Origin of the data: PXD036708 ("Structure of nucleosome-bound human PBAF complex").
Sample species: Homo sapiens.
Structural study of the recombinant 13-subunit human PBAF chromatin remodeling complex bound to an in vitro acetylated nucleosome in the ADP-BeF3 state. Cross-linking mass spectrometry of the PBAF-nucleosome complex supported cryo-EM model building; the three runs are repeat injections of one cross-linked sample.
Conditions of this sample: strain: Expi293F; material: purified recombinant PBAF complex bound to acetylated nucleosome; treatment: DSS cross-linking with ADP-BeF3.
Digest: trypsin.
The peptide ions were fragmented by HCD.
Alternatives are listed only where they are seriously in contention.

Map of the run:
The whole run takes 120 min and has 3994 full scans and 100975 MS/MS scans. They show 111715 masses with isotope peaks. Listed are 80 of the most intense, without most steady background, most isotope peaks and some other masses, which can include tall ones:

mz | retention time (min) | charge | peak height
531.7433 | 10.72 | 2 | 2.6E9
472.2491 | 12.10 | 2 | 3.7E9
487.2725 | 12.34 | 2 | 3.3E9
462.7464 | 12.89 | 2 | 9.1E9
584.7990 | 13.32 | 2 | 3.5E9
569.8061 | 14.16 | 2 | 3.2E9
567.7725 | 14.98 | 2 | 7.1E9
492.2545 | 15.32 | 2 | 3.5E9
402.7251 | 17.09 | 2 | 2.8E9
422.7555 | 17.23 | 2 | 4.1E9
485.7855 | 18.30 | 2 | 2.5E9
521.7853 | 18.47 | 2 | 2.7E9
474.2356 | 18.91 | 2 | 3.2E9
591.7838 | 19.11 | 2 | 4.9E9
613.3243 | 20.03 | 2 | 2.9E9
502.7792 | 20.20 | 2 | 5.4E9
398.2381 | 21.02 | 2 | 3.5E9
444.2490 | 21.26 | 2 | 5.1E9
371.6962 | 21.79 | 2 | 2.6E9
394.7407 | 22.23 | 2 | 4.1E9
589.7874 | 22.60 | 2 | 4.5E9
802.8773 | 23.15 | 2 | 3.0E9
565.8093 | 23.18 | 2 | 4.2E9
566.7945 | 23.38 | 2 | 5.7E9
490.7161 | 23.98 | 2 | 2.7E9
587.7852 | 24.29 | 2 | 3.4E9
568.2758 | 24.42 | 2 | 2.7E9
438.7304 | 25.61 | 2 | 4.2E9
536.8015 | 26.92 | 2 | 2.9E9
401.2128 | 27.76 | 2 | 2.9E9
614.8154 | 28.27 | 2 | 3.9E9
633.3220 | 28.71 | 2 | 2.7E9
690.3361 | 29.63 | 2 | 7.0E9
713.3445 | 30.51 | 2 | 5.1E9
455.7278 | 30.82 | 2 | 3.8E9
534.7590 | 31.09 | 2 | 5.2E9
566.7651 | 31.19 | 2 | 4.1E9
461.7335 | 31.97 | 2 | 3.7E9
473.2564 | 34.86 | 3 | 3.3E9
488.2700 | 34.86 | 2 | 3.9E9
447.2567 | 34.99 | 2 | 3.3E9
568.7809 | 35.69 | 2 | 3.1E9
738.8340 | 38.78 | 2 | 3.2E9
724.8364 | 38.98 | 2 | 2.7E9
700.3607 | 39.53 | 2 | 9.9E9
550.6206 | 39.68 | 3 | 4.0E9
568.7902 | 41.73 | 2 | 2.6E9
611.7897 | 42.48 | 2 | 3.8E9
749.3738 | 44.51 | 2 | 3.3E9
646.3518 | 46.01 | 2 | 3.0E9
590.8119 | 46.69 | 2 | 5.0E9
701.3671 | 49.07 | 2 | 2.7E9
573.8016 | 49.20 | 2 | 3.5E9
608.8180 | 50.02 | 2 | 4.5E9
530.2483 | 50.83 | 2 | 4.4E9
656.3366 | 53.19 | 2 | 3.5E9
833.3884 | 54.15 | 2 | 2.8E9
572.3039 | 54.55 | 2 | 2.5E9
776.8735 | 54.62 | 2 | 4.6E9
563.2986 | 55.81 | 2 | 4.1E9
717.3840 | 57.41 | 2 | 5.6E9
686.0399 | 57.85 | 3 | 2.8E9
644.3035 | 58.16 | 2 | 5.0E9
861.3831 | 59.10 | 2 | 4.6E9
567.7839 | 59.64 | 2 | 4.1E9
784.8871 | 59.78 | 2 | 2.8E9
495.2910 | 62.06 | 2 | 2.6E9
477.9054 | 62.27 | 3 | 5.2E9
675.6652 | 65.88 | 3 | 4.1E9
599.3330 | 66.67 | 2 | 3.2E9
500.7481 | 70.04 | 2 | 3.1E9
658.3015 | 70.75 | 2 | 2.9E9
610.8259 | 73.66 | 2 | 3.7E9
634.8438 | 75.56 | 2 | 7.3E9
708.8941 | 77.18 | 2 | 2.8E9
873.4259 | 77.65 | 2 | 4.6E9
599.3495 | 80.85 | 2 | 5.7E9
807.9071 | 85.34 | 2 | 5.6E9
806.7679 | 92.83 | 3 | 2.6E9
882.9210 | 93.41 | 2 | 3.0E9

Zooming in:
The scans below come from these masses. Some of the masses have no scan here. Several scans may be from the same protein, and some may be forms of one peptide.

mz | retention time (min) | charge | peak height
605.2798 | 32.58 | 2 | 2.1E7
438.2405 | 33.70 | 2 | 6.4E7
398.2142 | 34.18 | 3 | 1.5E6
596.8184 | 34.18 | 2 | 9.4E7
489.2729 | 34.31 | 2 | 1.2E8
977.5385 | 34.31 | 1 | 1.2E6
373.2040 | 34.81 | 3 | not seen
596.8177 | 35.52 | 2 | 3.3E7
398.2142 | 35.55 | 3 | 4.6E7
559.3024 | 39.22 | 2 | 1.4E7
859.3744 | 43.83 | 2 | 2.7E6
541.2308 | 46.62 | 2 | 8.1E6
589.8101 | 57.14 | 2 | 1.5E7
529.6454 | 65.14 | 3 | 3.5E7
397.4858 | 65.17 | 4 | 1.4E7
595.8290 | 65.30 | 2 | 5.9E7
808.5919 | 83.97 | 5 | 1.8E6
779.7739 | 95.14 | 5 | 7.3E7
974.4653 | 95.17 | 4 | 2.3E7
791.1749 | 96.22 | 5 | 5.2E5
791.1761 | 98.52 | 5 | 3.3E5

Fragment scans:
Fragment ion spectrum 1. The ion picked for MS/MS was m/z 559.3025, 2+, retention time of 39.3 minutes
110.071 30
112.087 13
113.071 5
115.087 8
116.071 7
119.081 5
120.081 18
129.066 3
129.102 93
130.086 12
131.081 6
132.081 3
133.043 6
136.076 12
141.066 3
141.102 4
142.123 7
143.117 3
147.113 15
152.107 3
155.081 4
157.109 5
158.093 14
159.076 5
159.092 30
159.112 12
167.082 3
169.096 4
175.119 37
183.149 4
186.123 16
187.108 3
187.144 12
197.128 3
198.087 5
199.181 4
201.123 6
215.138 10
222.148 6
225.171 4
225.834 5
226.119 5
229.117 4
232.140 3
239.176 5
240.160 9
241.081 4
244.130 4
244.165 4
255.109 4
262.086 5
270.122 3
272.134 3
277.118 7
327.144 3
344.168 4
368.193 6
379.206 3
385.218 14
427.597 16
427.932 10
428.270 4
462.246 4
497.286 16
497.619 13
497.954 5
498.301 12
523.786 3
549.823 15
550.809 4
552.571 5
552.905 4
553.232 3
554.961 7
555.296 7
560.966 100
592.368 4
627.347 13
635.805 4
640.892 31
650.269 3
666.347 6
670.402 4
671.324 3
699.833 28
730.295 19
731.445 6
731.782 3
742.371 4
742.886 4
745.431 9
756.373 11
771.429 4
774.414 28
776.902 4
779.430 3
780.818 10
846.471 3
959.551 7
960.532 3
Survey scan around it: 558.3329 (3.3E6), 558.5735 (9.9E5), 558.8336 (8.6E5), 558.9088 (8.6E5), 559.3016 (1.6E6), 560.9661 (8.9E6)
Putative peptide: ASGKFELLD[Dehydrated]R (prob. 90%)
Explained peaks: 112.09 -> immonium R-NH3 | 120.08 -> immonium F | 131.08 -> a2 | 141.07 -> b2-H2O | 157.11 -> y1-H2O | 158.09 -> y1-NH3 | 159.08 -> b2 | 175.12 -> y1 | 198.09 -> b3-H2O | 255.11 -> y2-NH3 | 272.13 -> y2 | 368.19 -> y3-NH3 | 385.22 -> y3 | 498.30 -> y4 | 523.79 -> y9^2+ | 627.35 -> y5 | 774.41 -> y6 | 846.47 -> b8

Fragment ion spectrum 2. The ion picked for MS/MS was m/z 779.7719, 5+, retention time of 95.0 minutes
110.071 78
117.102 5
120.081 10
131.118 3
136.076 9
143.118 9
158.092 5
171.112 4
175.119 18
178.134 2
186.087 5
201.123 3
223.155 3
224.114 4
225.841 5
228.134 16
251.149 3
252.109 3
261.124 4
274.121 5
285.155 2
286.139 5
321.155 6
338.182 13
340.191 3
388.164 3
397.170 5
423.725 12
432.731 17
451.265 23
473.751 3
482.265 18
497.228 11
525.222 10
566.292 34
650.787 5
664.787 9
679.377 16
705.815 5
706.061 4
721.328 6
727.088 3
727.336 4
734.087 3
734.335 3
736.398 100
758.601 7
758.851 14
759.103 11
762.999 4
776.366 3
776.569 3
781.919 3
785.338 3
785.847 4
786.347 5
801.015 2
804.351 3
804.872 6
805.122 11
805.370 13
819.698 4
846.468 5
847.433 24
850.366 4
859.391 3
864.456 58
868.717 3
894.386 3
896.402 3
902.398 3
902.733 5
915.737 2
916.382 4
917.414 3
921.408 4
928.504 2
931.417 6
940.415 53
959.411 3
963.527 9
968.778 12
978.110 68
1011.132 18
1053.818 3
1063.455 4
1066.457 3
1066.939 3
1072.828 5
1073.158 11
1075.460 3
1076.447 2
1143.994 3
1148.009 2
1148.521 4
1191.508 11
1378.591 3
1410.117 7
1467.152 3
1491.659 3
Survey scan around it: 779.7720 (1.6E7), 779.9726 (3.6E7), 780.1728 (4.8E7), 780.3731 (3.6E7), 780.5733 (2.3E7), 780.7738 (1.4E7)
Putative peptide: IC[Carbamidomethyl]NHPYMFQHIEESFSEHLGFTGGIVQGLDLYR (prob. 99%)
Explained peaks: 110.07 -> immonium H | 120.08 -> immonium F | 136.08 -> immonium Y | 143.12 -> int LG-CO | 158.09 -> y1-NH3 | 171.11 -> int LG | 175.12 -> y1 | 186.09 -> int QG | 223.16 -> int HI-CO | 224.11 -> int NH-CO | 228.13 -> int VQ | 251.15 -> int HI | 252.11 -> int NH | 261.12 -> int PY | 274.12 -> b2 | 285.16 -> int VQG | 286.14 -> int GLD | 321.16 -> y2-NH3 | 338.18 -> y2 | 340.19 -> y5^2+ | 388.16 -> b3 | 423.73 -> y7-H2O^2+ | 432.73 -> y7^2+ | 451.27 -> y3 | 473.75 -> y8-NH3^2+ | 482.27 -> y8^2+ | 497.23 -> a4 | 525.22 -> b4 | 566.29 -> y4 | 664.79 -> b10^2+ | 679.38 -> y5 | 721.33 -> b11^2+ | 736.40 -> y6 | 763.00 -> b18^3+ | 776.37 -> prec-NH3^5+ | 776.57 -> prec-NH3^5+ isotope | 785.34 -> b6 | 785.85 -> b12^2+ | 786.35 -> b12^2+ isotope | 804.35 -> int PYMFQH | 819.70 -> b20^3+ | 847.43 -> y7-NH3 | 850.37 -> b13^2+ | 864.46 -> y7 | 868.72 -> b21^3+ | 902.40 -> b22^3+ | 902.73 -> b22^3+ isotope | 916.38 -> b7 | 921.41 -> b23^3+ | 940.42 -> b24^3+ | 963.53 -> y8 | 978.11 -> b25^3+ | 1011.13 -> b26^3+ | 1053.82 -> b27^3+ | 1063.46 -> b8 | 1066.46 -> b17-H2O^2+ | 1066.94 -> b17-NH3^2+ | 1072.83 -> b28^3+ | 1073.16 -> b28^3+ isotope | 1075.46 -> b17^2+ | 1143.99 -> b18^2+ | 1191.51 -> b9 | 1410.12 -> b24^2+

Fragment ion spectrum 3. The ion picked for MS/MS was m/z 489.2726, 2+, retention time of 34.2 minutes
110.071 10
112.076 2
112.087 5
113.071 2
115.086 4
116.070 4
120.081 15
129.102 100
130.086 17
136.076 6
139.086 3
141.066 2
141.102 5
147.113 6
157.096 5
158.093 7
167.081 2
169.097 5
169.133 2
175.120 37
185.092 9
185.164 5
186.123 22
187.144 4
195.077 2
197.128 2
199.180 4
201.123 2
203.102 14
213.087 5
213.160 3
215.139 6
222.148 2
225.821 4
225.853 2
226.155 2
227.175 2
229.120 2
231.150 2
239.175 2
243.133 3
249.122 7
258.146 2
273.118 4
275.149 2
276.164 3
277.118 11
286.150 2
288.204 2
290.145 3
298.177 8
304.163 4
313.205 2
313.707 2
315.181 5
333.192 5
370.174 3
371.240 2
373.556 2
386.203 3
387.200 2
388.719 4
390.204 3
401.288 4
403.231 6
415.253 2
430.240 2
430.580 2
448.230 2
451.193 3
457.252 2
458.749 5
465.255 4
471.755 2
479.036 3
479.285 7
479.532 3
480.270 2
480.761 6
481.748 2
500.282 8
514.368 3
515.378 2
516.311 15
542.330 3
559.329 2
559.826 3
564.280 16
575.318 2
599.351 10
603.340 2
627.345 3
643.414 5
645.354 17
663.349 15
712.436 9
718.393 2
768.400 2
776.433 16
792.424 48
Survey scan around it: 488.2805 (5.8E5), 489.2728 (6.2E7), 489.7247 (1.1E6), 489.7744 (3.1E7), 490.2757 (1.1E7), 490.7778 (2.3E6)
Putative peptide: GKFELLDR (prob. 99%)
Explained peaks: 112.09 -> immonium R-NH3 | 120.08 -> immonium F | 158.09 -> y1-NH3 | 169.10 -> b2-NH3 | 175.12 -> y1 | 186.12 -> b2 | 273.12 -> y2-NH3 | 290.15 -> y2 | 315.18 -> b3-H2O | 333.19 -> b3 | 386.20 -> y3-NH3 | 390.20 -> int FEL | 403.23 -> y3 | 480.27 -> prec-H2O^2+ | 480.76 -> prec-NH3^2+ | 516.31 -> y4 | 575.32 -> b5 | 627.35 -> y5-H2O | 645.35 -> y5 | 792.42 -> y6

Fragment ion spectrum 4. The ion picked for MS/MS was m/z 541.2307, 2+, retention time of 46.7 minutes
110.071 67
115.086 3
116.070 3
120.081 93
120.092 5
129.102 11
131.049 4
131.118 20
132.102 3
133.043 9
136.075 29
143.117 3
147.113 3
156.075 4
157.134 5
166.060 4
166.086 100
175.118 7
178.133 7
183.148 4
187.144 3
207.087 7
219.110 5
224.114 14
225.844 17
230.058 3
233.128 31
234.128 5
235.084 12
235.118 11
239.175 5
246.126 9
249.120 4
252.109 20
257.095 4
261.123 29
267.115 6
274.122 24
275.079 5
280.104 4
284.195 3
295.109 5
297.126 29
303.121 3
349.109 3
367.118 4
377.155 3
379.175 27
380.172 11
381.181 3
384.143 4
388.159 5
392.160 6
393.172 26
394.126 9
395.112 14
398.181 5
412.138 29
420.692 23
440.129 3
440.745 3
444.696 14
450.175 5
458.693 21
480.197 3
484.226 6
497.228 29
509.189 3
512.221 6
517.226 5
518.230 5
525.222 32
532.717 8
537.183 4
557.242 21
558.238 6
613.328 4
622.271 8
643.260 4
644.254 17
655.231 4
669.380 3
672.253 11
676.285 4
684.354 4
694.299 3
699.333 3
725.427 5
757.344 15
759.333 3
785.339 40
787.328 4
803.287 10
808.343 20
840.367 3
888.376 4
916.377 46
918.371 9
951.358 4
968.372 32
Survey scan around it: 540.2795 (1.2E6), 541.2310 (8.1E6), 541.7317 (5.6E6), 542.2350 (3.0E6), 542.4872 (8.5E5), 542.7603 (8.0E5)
Relative to scan 2, the neutral mass is about 2813.38 Da lighter. Recurring here: scan 2's b2, b4, b6 and b7.
Putative peptide: IC[Carbamidomethyl]NHPYMF (prob. 99%)
Explained peaks: 110.07 -> immonium H | 120.08 -> immonium F | 133.04 -> immonium C(cam) | 136.08 -> immonium Y | 166.09 -> y1 | 224.11 -> int NH-CO | 233.13 -> int PY-CO | 234.13 -> int PY-CO isotope | 235.12 -> int HP | 246.13 -> a2 | 252.11 -> int NH | 261.12 -> int PY | 267.12 -> int YM-CO | 274.12 -> b2 | 275.08 -> int C[Carbamidomethyl]N | 295.11 -> int YM | 297.13 -> y2 | 392.16 -> int PYM | 393.17 -> b6^2+ | 398.18 -> int HPY | 412.14 -> int C[Carbamidomethyl]NH | 450.18 -> b7-NH3^2+ | 458.69 -> b7^2+ | 497.23 -> a4 | 509.19 -> int C[Carbamidomethyl]NHP | 512.22 -> int NHPY | 525.22 -> b4 | 532.72 -> prec-NH3^2+ | 557.24 -> y4 | 622.27 -> b5 | 694.30 -> y5 | 757.34 -> a6 | 785.34 -> b6 | 808.34 -> y6 | 916.38 -> b7 | 968.37 -> y7

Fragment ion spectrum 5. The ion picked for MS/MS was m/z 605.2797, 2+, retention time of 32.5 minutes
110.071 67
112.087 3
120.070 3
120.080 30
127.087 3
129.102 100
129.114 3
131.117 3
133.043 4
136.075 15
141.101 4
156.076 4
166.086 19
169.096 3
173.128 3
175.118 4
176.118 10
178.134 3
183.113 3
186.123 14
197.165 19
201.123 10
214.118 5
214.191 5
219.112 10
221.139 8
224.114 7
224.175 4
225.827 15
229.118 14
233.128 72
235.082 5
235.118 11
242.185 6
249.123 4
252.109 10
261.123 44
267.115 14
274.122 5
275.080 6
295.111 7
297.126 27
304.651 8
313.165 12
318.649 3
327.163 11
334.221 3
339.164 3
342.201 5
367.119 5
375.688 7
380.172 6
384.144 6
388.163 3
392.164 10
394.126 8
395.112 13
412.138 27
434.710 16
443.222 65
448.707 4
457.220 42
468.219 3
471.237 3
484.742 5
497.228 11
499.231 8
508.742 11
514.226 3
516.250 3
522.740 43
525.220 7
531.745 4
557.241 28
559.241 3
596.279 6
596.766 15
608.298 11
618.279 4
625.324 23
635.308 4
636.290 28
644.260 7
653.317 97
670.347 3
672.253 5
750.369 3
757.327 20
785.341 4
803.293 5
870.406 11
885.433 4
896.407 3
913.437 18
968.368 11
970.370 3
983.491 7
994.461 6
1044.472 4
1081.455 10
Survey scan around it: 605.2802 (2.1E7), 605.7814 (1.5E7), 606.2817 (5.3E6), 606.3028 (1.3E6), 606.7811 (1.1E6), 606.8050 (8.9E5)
Compared with scan 4, this peptide measures about 128.10 Da heavier. Shared peaks include that scan's y1, y2, y4 and y7. Moved by the same mass, divided by the ion's charge: that scan's b4 to 653.32 (b5 here), b5 to 750.37 (b6 here), b6 to 913.44 (b7 here), b6^2+ to 457.22 (b7^2+ here), b7 to 1044.47 (b8 here).
Putative peptide: KIC[Carbamidomethyl]NHPYMF (prob. 99%)
Explained peaks: 110.07 -> immonium H | 120.08 -> immonium F | 133.04 -> immonium C(cam) | 136.08 -> immonium Y | 166.09 -> y1 | 214.19 -> a2 | 224.11 -> int NH-CO | 224.18 -> b2-H2O | 233.13 -> int PY-CO | 235.12 -> int HP | 242.19 -> b2 | 252.11 -> int NH | 261.12 -> int PY | 267.12 -> int YM-CO | 274.12 -> int IC[Carbamidomethyl] | 275.08 -> int C[Carbamidomethyl]N | 295.11 -> int YM | 297.13 -> y2 | 318.65 -> b5-NH3^2+ | 327.16 -> b5^2+ | 375.69 -> b6^2+ | 388.16 -> int IC[Carbamidomethyl]N | 392.16 -> int PYM | 412.14 -> int C[Carbamidomethyl]NH | 448.71 -> b7-NH3^2+ | 457.22 -> b7^2+ | 499.23 -> b4-NH3 | 514.23 -> b8-NH3^2+ | 522.74 -> b8^2+ | 525.22 -> int IC[Carbamidomethyl]NH | 557.24 -> y4 | 596.28 -> prec-H2O^2+ | 596.77 -> prec-NH3^2+ | 625.32 -> a5 | 635.31 -> b5-H2O | 636.29 -> b5-NH3 | 653.32 -> b5 | 750.37 -> b6 | 885.43 -> a7 | 896.41 -> b7-NH3 | 913.44 -> b7 | 968.37 -> y7 | 1044.47 -> b8 | 1081.46 -> y8

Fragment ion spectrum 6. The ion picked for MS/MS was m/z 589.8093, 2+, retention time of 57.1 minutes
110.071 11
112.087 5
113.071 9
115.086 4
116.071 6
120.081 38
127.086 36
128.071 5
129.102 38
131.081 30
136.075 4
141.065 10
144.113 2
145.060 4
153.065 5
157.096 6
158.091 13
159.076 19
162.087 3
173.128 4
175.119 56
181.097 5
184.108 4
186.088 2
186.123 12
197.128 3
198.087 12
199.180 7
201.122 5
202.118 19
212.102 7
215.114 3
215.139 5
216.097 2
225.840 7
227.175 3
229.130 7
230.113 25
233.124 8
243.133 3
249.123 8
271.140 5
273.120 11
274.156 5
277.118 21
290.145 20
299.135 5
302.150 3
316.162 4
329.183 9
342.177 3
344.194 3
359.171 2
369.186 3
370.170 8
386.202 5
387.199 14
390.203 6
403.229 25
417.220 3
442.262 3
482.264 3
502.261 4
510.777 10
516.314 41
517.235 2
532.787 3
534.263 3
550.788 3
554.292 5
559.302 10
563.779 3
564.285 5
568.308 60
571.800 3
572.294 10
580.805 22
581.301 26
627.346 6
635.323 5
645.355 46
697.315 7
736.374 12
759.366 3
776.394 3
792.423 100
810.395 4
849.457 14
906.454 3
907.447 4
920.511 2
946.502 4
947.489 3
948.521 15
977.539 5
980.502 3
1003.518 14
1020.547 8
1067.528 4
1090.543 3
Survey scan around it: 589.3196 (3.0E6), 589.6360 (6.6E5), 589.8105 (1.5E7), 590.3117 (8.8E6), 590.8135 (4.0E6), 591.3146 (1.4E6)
Against scan 1, the neutral mass is about 61.01 Da heavier. Shared peaks include that scan's b2 and y1. Shifted by that mass, divided by the ion's charge: scan 1's y9^2+ to 554.29.
Putative peptide: ASGK[Carbamyl]FELLDR (prob. 90%)
Explained peaks: 112.09 -> immonium R-NH3 | 120.08 -> immonium F | 131.08 -> a2 | 141.07 -> b2-H2O | 145.06 -> int SG | 158.09 -> y1-NH3 | 159.08 -> b2 | 175.12 -> y1 | 198.09 -> b3-H2O | 199.18 -> int LL-CO | 215.14 -> int EL-CO | 216.10 -> b3 | 227.18 -> int LL | 229.13 -> int GK[Carbamyl] | 243.13 -> int EL | 249.12 -> int FE-CO | 273.12 -> y2-NH3 | 277.12 -> int FE | 290.15 -> y2 | 316.16 -> int SGK[Carbamyl] | 369.19 -> b4-H2O | 370.17 -> b4-NH3 | 386.20 -> y3-NH3 | 387.20 -> b4 | 390.20 -> int FEL | 403.23 -> y3 | 482.26 -> y7^2+ | 502.26 -> y8-NH3^2+ | 510.78 -> y8^2+ | 516.31 -> y4 | 517.24 -> b5-NH3 | 534.26 -> b5 | 554.29 -> y9^2+ | 580.81 -> prec-H2O^2+ | 581.30 -> prec-NH3^2+ | 627.35 -> y5-H2O | 645.36 -> y5 | 759.37 -> b7-NH3 | 776.39 -> b7 | 792.42 -> y6 | 946.50 -> y7-NH3 | 1003.52 -> y8-NH3 | 1020.55 -> y8 | 1090.54 -> y9-NH3

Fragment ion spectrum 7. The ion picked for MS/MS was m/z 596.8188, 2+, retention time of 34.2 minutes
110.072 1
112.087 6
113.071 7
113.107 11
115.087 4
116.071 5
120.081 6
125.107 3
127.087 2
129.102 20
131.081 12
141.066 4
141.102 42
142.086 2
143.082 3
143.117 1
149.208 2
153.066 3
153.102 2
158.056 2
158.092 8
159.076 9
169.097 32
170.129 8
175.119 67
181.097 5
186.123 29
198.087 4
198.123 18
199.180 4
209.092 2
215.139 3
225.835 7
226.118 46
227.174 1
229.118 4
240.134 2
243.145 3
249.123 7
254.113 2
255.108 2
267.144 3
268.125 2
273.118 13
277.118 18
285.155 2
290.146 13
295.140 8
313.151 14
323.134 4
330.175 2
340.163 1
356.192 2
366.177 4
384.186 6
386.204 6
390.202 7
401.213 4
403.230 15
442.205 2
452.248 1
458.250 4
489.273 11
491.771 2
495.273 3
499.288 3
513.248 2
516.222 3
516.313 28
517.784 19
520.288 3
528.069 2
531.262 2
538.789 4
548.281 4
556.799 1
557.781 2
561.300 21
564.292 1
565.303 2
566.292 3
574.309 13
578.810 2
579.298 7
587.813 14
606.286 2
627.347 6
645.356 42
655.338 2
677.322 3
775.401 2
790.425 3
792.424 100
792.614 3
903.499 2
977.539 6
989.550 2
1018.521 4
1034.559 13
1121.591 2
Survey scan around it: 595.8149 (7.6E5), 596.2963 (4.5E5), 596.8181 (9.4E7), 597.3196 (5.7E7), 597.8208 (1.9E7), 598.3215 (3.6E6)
Relative to scan 6, this peptide measures about 14.02 Da heavier. The peaks in common include that scan's b2, y1, y2, y3, y4, y5 and y6. Moved by the same mass, divided by the ion's charge: that scan's b4 to 401.21, b5 to 548.28, y7^2+ to 489.27, y8 to 1034.56, y8^2+ to 517.78.
Putative peptide: ASGK[Carbamidomethyl]FELLDR (prob. 90%)
Explained peaks: 112.09 -> immonium R-NH3 | 120.08 -> immonium F | 131.08 -> a2 | 141.07 -> b2-H2O | 158.09 -> y1-NH3 | 159.08 -> b2 | 175.12 -> y1 | 198.09 -> b3-H2O | 199.18 -> int LL-CO | 227.17 -> int LL | 229.12 -> int LD | 243.15 -> int GK[Carbamidomethyl] | 249.12 -> int FE-CO | 273.12 -> y2-NH3 | 277.12 -> int FE | 290.15 -> y2 | 330.18 -> int SGK[Carbamidomethyl] | 384.19 -> b4-NH3 | 386.20 -> y3-NH3 | 390.20 -> int FEL | 401.21 -> b4 | 403.23 -> y3 | 452.25 -> b8^2+ | 489.27 -> y7^2+ | 499.29 -> y4-NH3 | 516.31 -> y4 | 517.78 -> y8^2+ | 520.29 -> a5 | 548.28 -> b5 | 561.30 -> y9^2+ | 587.81 -> prec-H2O^2+ | 627.35 -> y5-H2O | 645.36 -> y5 | 677.32 -> b6 | 775.40 -> y6-NH3 | 792.42 -> y6 | 903.50 -> b8 | 977.54 -> y7 | 1018.52 -> b9 | 1034.56 -> y8 | 1121.59 -> y9

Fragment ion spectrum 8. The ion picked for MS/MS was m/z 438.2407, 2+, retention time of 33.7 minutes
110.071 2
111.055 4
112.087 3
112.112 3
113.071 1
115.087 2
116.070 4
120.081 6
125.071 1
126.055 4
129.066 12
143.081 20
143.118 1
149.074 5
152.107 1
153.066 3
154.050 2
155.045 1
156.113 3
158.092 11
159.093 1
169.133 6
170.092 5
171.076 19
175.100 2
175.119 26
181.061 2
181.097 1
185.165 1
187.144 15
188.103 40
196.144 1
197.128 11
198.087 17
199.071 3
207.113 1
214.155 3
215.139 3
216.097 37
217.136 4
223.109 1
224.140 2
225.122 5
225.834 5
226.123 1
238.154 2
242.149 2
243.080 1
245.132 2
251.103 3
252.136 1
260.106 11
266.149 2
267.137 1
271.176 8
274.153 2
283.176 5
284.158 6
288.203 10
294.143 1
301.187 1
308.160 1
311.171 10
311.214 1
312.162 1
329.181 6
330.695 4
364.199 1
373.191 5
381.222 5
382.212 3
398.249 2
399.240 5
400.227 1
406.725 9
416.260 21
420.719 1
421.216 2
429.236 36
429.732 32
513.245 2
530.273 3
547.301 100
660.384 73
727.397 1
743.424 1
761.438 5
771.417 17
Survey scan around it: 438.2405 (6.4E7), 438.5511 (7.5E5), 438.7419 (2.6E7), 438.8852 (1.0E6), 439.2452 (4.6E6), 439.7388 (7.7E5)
Putative peptide: NTIMQLR (prob. 99%)
Explained peaks: 112.09 -> immonium R-NH3 | 158.09 -> y1-NH3 | 175.12 -> y1 | 187.14 -> int TI-CO | 188.10 -> a2 | 197.13 -> int TI-H2O | 198.09 -> b2-H2O | 199.07 -> b2-NH3 | 214.16 -> int QL-CO | 215.14 -> int TI | 216.10 -> b2 | 217.14 -> int IM-CO | 242.15 -> int QL | 245.13 -> int IM | 260.11 -> int MQ | 271.18 -> y2-NH3 | 274.15 -> y4^2+ | 288.20 -> y2 | 301.19 -> a3 | 311.17 -> b3-H2O | 329.18 -> b3 | 330.70 -> y5^2+ | 373.19 -> int IMQ | 381.22 -> y6^2+ | 398.25 -> y3-H2O | 416.26 -> y3 | 429.24 -> prec-H2O^2+ | 429.73 -> prec-NH3^2+ | 530.27 -> y4-NH3 | 547.30 -> y4 | 660.38 -> y5 | 743.42 -> y6-H2O | 761.44 -> y6

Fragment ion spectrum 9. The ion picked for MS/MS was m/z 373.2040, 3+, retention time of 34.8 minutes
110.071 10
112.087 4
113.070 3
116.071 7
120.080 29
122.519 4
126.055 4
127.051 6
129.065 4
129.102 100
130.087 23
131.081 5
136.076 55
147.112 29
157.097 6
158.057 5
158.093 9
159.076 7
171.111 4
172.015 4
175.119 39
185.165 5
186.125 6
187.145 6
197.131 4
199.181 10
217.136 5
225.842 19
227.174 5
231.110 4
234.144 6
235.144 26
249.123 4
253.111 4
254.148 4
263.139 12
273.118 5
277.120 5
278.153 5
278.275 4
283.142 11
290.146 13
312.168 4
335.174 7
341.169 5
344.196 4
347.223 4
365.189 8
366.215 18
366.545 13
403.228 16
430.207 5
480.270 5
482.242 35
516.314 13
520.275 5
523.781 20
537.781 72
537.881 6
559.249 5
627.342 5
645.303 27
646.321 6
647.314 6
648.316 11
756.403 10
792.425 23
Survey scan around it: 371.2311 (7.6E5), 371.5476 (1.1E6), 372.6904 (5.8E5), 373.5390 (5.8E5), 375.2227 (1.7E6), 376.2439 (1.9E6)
Same neutral mass as scan 1, in a different charge state, but 4 min earlier. A modification may sit on another residue here, which would move the fragments between the two sites. The peaks in common include that scan's b2, y1, y5 and y9^2+.
Putative peptide: ASGKFE[Dehydrated]LLDR (prob. 80%)
Explained peaks: 112.09 -> immonium R-NH3 | 120.08 -> immonium F | 131.08 -> a2 | 158.09 -> y1-NH3 | 159.08 -> b2 | 175.12 -> y1 | 273.12 -> y2-NH3 | 290.15 -> y2 | 344.20 -> b4 | 403.23 -> y3 | 480.27 -> y8^2+ | 516.31 -> y4 | 523.78 -> y9^2+ | 627.34 -> y5 | 756.40 -> y6-H2O

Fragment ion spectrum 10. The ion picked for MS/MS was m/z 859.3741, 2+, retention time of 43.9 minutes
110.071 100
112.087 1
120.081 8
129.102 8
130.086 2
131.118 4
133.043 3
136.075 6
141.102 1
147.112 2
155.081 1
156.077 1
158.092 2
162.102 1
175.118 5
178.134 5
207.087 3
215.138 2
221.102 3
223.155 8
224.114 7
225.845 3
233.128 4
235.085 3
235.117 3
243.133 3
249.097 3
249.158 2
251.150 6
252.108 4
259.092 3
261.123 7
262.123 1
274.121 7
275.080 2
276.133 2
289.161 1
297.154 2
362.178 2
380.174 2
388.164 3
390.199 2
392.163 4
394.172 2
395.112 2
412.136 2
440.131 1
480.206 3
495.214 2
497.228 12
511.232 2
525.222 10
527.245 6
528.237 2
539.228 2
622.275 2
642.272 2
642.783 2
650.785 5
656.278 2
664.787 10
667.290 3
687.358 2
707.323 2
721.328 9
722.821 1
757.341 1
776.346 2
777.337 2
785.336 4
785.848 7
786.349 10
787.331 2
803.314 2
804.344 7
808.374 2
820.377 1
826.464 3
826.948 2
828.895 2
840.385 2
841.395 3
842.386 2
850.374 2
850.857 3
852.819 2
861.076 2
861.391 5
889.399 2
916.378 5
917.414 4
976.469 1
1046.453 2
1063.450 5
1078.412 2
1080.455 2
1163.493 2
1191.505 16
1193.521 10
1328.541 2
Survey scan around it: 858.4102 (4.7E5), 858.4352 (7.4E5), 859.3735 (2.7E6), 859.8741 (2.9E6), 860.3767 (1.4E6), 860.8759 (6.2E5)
Against scan 4, this peptide measures about 636.29 Da heavier. The peaks in common include that scan's b2, b4, b5, b6 and b7. Moved by the same mass: that scan's y4 to 1193.52 (y9 here).
Putative peptide: IC[Carbamidomethyl]NHPYMFQHIEE (prob. 99%)
Explained peaks: 110.07 -> immonium H | 120.08 -> immonium F | 133.04 -> immonium C(cam) | 136.08 -> immonium Y | 215.14 -> int IE-CO | 223.16 -> int HI-CO | 224.11 -> int NH-CO | 233.13 -> int PY-CO | 235.12 -> int HP | 243.13 -> int IE | 251.15 -> int HI | 252.11 -> int NH | 259.09 -> y2-H2O | 261.12 -> int PY | 274.12 -> b2 | 275.08 -> int C[Carbamidomethyl]N | 276.13 -> int FQ | 388.16 -> b3 | 392.16 -> int PYM | 412.14 -> int C[Carbamidomethyl]NH | 497.23 -> a4 | 525.22 -> b4 | 527.25 -> y4 | 539.23 -> int PYMF | 622.28 -> b5 | 656.28 -> b10-NH3^2+ | 664.79 -> b10^2+ | 667.29 -> int PYMFQ | 721.33 -> b11^2+ | 722.82 -> y11^2+ | 757.34 -> a6 | 777.34 -> b12-NH3^2+ | 785.34 -> b6 | 785.85 -> b12^2+ | 786.35 -> b12^2+ isotope | 804.34 -> int PYMFQH | 850.37 -> prec-H2O^2+ | 850.86 -> prec-NH3^2+ | 916.38 -> b7 | 1063.45 -> b8 | 1191.51 -> b9 | 1193.52 -> y9

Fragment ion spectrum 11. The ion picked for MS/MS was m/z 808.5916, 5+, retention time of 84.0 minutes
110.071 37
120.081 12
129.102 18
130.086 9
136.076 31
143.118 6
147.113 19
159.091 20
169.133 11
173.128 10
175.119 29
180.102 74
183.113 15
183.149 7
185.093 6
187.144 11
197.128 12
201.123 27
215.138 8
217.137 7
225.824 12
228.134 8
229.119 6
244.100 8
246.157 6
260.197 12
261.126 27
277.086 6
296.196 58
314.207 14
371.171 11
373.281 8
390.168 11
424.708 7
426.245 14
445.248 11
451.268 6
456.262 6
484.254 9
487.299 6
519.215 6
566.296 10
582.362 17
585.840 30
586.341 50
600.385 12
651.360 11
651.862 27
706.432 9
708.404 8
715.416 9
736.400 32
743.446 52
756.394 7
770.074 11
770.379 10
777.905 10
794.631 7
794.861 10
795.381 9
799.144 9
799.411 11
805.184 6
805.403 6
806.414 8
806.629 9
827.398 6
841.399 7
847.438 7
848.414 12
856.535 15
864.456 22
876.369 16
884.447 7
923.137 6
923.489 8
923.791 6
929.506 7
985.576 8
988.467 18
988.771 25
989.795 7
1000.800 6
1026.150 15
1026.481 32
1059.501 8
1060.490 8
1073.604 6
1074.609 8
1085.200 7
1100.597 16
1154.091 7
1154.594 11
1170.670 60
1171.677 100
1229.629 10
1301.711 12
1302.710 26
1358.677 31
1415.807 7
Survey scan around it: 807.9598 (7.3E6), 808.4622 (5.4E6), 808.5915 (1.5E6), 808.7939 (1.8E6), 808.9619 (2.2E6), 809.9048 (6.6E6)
Relative to scan 2, the neutral mass is about 144.10 Da heavier. The peaks in common include scan 2's y1, y3, y4, y6 and y7. Moved by the same mass, divided by the ion's charge: scan 2's b7 to 1060.49 (b8 here), b25^3+ to 1026.15 (b26^3+ here).
Putative peptide: KIC[Carbamidomethyl]NHPYM[Oxidation]FQHIEESFSEHLGFTGGIVQGLDLYR (prob. 60%)
Explained peaks: 110.07 -> immonium H | 120.08 -> immonium F | 136.08 -> immonium Y | 175.12 -> y1 | 451.27 -> y3 | 566.30 -> y4 | 736.40 -> y6 | 805.18 -> prec-NH3^5+ | 847.44 -> y7-NH3 | 864.46 -> y7 | 1026.15 -> b26^3+ | 1026.48 -> b26^3+ isotope | 1060.49 -> b8 | 1154.09 -> y21-H2O^2+ | 1154.59 -> y21-H2O^2+ isotope

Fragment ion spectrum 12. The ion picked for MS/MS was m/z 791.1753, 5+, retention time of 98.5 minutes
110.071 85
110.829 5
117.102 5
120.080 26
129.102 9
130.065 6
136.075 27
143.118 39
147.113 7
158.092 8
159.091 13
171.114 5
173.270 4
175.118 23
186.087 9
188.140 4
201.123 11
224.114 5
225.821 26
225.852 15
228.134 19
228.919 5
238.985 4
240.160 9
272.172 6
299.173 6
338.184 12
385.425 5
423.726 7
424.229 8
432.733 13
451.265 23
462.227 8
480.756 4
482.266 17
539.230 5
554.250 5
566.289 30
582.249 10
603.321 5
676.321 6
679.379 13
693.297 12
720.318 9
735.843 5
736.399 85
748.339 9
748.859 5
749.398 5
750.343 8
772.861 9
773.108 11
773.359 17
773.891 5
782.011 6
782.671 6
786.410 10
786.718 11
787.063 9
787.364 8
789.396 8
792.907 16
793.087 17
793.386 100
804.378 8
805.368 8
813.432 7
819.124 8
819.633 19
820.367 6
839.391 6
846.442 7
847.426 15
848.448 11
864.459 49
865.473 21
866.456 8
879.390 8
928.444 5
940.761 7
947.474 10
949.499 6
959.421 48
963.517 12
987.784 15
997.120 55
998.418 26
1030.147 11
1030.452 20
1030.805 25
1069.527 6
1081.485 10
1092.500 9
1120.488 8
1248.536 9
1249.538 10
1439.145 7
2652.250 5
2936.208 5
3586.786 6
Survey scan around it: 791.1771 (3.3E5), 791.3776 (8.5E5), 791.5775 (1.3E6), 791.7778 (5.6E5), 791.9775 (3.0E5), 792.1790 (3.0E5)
Putative peptide: [Carbamidomethyl]-IC[Carbamidomethyl]NHPYMFQHIEESFSEHLGFTGGIVQGLDLYR (prob. 40%)
Explained peaks: 110.07 -> immonium H | 120.08 -> immonium F | 136.08 -> immonium Y | 143.12 -> a1 | 158.09 -> y1-NH3 | 171.11 -> b1 | 175.12 -> y1 | 186.09 -> int QG | 228.13 -> int VQ | 299.17 -> int QGL | 338.18 -> y2 | 423.73 -> y7-H2O^2+ | 424.23 -> y7-H2O^2+ isotope | 432.73 -> y7^2+ | 451.27 -> y3 | 482.27 -> y8^2+ | 539.23 -> int PYMF | 554.25 -> a4 | 566.29 -> y4 | 582.25 -> b4 | 679.38 -> y5 | 693.30 -> b10^2+ | 736.40 -> y6 | 782.01 -> b18^3+ | 805.37 -> b12-H2O^2+ | 846.44 -> y7-H2O | 847.43 -> y7-NH3 | 864.46 -> y7 | 959.42 -> b24^3+ | 963.52 -> y8 | 997.12 -> b25^3+ | 1030.15 -> b26^3+ | 1030.45 -> b16-H2O^2+ | 1120.49 -> b8 | 1248.54 -> b9 | 1249.54 -> b9 isotope

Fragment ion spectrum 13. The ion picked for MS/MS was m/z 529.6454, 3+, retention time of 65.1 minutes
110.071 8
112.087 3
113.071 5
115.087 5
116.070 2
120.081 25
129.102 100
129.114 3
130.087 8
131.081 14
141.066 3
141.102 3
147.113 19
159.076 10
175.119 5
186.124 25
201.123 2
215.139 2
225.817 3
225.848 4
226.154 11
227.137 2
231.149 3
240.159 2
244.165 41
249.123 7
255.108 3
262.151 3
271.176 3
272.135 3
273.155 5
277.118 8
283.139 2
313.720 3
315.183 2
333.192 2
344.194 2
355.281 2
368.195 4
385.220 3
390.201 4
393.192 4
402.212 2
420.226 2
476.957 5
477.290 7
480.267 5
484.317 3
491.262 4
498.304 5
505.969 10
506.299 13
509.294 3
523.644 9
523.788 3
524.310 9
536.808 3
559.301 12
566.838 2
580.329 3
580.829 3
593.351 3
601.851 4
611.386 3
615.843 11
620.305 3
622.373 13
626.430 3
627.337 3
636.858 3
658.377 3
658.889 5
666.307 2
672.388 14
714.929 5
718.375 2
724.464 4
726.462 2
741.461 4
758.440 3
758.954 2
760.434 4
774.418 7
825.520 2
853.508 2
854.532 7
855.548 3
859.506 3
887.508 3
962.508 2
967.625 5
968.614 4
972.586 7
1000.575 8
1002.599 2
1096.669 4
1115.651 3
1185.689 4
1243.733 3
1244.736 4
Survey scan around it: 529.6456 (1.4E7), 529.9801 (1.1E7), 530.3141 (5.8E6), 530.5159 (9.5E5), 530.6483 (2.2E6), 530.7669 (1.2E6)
Against scan 7, the neutral mass is about 394.29 Da heavier. The peaks in common include that scan's b2. Moved by the same mass, divided by the ion's charge: scan 7's y8^2+ to 714.93 (y12^2+ here), y9^2+ to 758.44 (y13^2+ here).
Putative peptide: ASGKFELLDRILPK (prob. 99%)
Explained peaks: 112.09 -> immonium R-NH3 | 120.08 -> immonium F | 129.10 -> y1-H2O | 129.11 -> immonium R | 130.09 -> y1-NH3 | 131.08 -> a2 | 141.07 -> b2-H2O | 147.11 -> y1 | 159.08 -> b2 | 226.15 -> y2-H2O | 227.14 -> y2-NH3 | 244.17 -> y2 | 273.16 -> int SGK | 313.72 -> y5^2+ | 333.19 -> int GKF | 344.19 -> b4 | 385.22 -> int LDR | 390.20 -> int FEL | 420.23 -> int SGKF | 476.96 -> y12^3+ | 477.29 -> y12^3+ isotope | 484.32 -> y8^2+ | 491.26 -> b5 | 498.30 -> int LLDR | 505.97 -> y13^3+ | 506.30 -> y13^3+ isotope | 523.64 -> prec-H2O^3+ | 559.30 -> b10^2+ | 615.84 -> b11^2+ | 620.31 -> b6 | 622.37 -> y10^2+ | 626.43 -> y5 | 672.39 -> b12^2+ | 714.93 -> y12^2+ | 741.46 -> y6 | 758.44 -> y13^2+ | 967.63 -> y8 | 1096.67 -> y9 | 1243.73 -> y10

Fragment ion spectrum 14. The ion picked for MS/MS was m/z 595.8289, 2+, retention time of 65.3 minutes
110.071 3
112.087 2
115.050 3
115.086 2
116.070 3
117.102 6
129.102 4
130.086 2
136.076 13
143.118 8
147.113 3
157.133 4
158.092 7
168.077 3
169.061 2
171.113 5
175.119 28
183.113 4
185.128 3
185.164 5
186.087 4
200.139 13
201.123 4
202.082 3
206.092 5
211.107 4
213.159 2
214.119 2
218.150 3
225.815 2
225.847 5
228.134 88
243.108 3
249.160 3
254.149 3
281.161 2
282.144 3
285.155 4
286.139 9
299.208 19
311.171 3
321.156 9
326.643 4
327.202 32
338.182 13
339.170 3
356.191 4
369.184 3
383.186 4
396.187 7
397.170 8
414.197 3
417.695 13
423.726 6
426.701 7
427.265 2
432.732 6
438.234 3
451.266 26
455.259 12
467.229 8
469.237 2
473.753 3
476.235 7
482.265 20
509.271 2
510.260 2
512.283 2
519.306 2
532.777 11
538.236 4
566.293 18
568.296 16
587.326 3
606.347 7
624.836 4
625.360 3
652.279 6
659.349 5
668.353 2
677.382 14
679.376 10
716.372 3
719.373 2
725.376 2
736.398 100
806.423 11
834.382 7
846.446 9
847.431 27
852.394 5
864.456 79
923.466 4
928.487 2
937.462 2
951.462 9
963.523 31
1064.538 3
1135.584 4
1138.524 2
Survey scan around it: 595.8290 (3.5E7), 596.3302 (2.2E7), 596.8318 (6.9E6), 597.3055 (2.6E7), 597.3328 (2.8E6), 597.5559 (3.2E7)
Compared with scan 2, the neutral mass is about 2704.18 Da lighter. Recurring here: scan 2's y3, y4, y5, y6, y7, y7^2+, y8 and y8^2+.
Putative peptide: GGIVQGLDLYR (prob. 99%)
Explained peaks: 112.09 -> immonium R-NH3 | 115.05 -> b2 | 136.08 -> immonium Y | 143.12 -> int GI-CO | 158.09 -> y1-NH3 | 171.11 -> int GI | 175.12 -> y1 | 185.16 -> int IV-CO | 186.09 -> int QG | 200.14 -> a3 | 213.16 -> int IV | 228.13 -> b3 | 285.16 -> int VQG | 286.14 -> int GLD | 299.21 -> a4 | 321.16 -> y2-NH3 | 327.20 -> b4 | 338.18 -> y2 | 414.20 -> int QGLD | 423.73 -> y7-H2O^2+ | 427.27 -> a5 | 432.73 -> y7^2+ | 438.23 -> b5-NH3 | 451.27 -> y3 | 455.26 -> b5 | 473.75 -> y8-NH3^2+ | 482.27 -> y8^2+ | 512.28 -> b6 | 566.29 -> y4 | 625.36 -> b7 | 679.38 -> y5 | 719.37 -> y6-NH3 | 736.40 -> y6 | 846.45 -> y7-H2O | 847.43 -> y7-NH3 | 864.46 -> y7 | 963.52 -> y8

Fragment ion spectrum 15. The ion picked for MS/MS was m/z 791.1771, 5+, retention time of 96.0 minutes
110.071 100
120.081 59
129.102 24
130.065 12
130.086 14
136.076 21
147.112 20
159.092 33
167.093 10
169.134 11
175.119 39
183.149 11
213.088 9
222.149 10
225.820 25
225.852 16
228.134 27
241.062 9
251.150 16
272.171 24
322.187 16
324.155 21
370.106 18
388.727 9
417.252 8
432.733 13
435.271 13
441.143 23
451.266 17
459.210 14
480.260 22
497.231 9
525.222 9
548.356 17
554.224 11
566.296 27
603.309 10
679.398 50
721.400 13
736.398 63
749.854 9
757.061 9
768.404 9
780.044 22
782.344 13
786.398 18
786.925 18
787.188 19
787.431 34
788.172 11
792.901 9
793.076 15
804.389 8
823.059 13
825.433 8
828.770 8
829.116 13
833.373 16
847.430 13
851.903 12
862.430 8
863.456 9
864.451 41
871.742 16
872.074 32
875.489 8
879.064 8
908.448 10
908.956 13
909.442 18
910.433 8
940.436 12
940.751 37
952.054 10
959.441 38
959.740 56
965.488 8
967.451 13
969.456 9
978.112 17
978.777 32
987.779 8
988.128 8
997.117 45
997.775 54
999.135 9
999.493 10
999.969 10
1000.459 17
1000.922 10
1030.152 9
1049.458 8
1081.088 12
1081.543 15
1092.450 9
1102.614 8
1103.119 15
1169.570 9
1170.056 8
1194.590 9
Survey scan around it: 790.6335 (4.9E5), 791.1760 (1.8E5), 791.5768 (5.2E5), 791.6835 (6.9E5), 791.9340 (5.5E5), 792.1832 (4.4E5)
Putative peptide: unidentified

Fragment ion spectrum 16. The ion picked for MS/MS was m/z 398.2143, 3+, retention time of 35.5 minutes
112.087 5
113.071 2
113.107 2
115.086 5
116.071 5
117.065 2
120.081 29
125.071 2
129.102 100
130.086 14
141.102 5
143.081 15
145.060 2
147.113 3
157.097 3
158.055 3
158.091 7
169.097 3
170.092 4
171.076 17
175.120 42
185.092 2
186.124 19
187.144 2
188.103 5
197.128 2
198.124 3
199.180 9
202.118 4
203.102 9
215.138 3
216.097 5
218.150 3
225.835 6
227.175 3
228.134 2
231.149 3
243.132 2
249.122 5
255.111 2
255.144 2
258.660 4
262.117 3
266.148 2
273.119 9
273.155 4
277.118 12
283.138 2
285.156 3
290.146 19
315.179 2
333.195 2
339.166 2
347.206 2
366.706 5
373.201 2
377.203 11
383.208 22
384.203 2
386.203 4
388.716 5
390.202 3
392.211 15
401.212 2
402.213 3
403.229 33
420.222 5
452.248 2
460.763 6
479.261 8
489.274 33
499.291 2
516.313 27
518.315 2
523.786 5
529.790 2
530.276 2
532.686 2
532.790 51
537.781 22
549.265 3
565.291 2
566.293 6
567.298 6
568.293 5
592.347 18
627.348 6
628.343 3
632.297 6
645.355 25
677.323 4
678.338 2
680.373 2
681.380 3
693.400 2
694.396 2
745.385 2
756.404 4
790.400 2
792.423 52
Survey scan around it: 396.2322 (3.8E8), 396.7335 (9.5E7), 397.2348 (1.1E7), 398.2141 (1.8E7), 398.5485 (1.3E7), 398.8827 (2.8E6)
The same neutral mass as scan 7, at another charge. A modification may sit on another residue here, which would move the fragments between the two sites. The peaks in common include that scan's b6, b8^2+, y1, y2, y3, y4, y5 and y6.
Putative peptide: [Carbamidomethyl]-ASGKFELLDR (prob. 85%)
Explained peaks: 112.09 -> immonium R-NH3 | 117.07 -> int SG-CO | 120.08 -> immonium F | 145.06 -> int SG | 158.09 -> y1-NH3 | 175.12 -> y1 | 186.12 -> int GK | 188.10 -> a2 | 199.18 -> int LL-CO | 202.12 -> y3^2+ | 215.14 -> int EL-CO | 216.10 -> b2 | 227.18 -> int LL | 243.13 -> int EL | 249.12 -> int FE-CO | 255.11 -> b3-H2O | 255.14 -> int SGK-H2O | 258.66 -> y4^2+ | 273.12 -> b3 | 273.16 -> int SGK | 277.12 -> int FE | 290.15 -> y2 | 339.17 -> b6^2+ | 386.20 -> y3-NH3 | 390.20 -> int FEL | 392.21 -> prec-H2O^3+ | 401.21 -> b4 | 403.23 -> y3 | 420.22 -> int SGKF | 452.25 -> b8^2+ | 460.76 -> y7^2+ | 489.27 -> y8^2+ | 499.29 -> y4-NH3 | 516.31 -> y4 | 523.79 -> y9-H2O^2+ | 530.28 -> b5-H2O | 532.79 -> y9^2+ | 627.35 -> y5-H2O | 645.36 -> y5 | 677.32 -> b6 | 792.42 -> y6

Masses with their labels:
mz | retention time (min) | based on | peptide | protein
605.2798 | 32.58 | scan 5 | KIC[Carbamidomethyl]NHPYMF | SMARCA4 (or a close relative)
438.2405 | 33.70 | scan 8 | NTIMQLR | SMARCA4 (or a close relative)
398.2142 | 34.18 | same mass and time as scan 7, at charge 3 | ASGK[Carbamidomethyl]FELLDR | SMARCA4 (or a close relative)
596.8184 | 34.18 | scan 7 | ASGK[Carbamidomethyl]FELLDR | SMARCA4 (or a close relative)
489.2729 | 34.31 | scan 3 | GKFELLDR | SMARCA4 (or a close relative)
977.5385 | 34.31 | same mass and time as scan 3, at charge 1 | GKFELLDR | SMARCA4 (or a close relative)
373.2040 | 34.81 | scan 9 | ASGKFE[Dehydrated]LLDR (uncertain) | SMARCA4 (or a close relative), if the peptide is right
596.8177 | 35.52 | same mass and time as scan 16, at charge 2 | [Carbamidomethyl]-ASGKFELLDR | SMARCA4 (or a close relative)
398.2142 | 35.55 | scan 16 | [Carbamidomethyl]-ASGKFELLDR | SMARCA4 (or a close relative)
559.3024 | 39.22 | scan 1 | ASGKFELLD[Dehydrated]R | SMARCA4 (or a close relative)
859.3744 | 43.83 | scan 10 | IC[Carbamidomethyl]NHPYMFQHIEE | SMARCA4 (or a close relative)
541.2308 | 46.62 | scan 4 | IC[Carbamidomethyl]NHPYMF | SMARCA4 (or a close relative)
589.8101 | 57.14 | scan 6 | ASGK[Carbamyl]FELLDR | SMARCA4 (or a close relative)
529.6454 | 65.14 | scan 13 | ASGKFELLDRILPK | SMARCA4 (or a close relative)
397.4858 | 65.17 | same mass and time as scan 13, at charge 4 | ASGKFELLDRILPK | SMARCA4 (or a close relative)
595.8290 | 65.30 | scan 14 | GGIVQGLDLYR | SMARCA4
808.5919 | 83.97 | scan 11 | KIC[Carbamidomethyl]NHPYM[Oxidation]FQHIEESFSEHLGFTGGIVQGLDLYR (uncertain) | SMARCA4, if the peptide is right
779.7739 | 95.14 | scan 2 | IC[Carbamidomethyl]NHPYMFQHIEESFSEHLGFTGGIVQGLDLYR | SMARCA4
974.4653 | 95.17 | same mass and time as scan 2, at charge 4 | IC[Carbamidomethyl]NHPYMFQHIEESFSEHLGFTGGIVQGLDLYR | SMARCA4
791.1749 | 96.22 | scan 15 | no label | -
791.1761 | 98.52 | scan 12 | [Carbamidomethyl]-IC[Carbamidomethyl]NHPYMFQHIEESFSEHLGFTGGIVQGLDLYR (only a guess) | SMARCA4, if the peptide is right

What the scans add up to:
- Scans 1, 2, 3, 4, 5, 6, 7, 8, 10, 13, 14 and 16: 9 peptides of SWI/SNF-related matrix-associated actin-dependent regulator of chromatin subfamily A member 4 (SMARCA4, P51532). These scans cover residues 1037-1091 of its 1647 residues. 7 of the peptides could also come from a close relative. Scans 9, 11 and 12 may belong here too.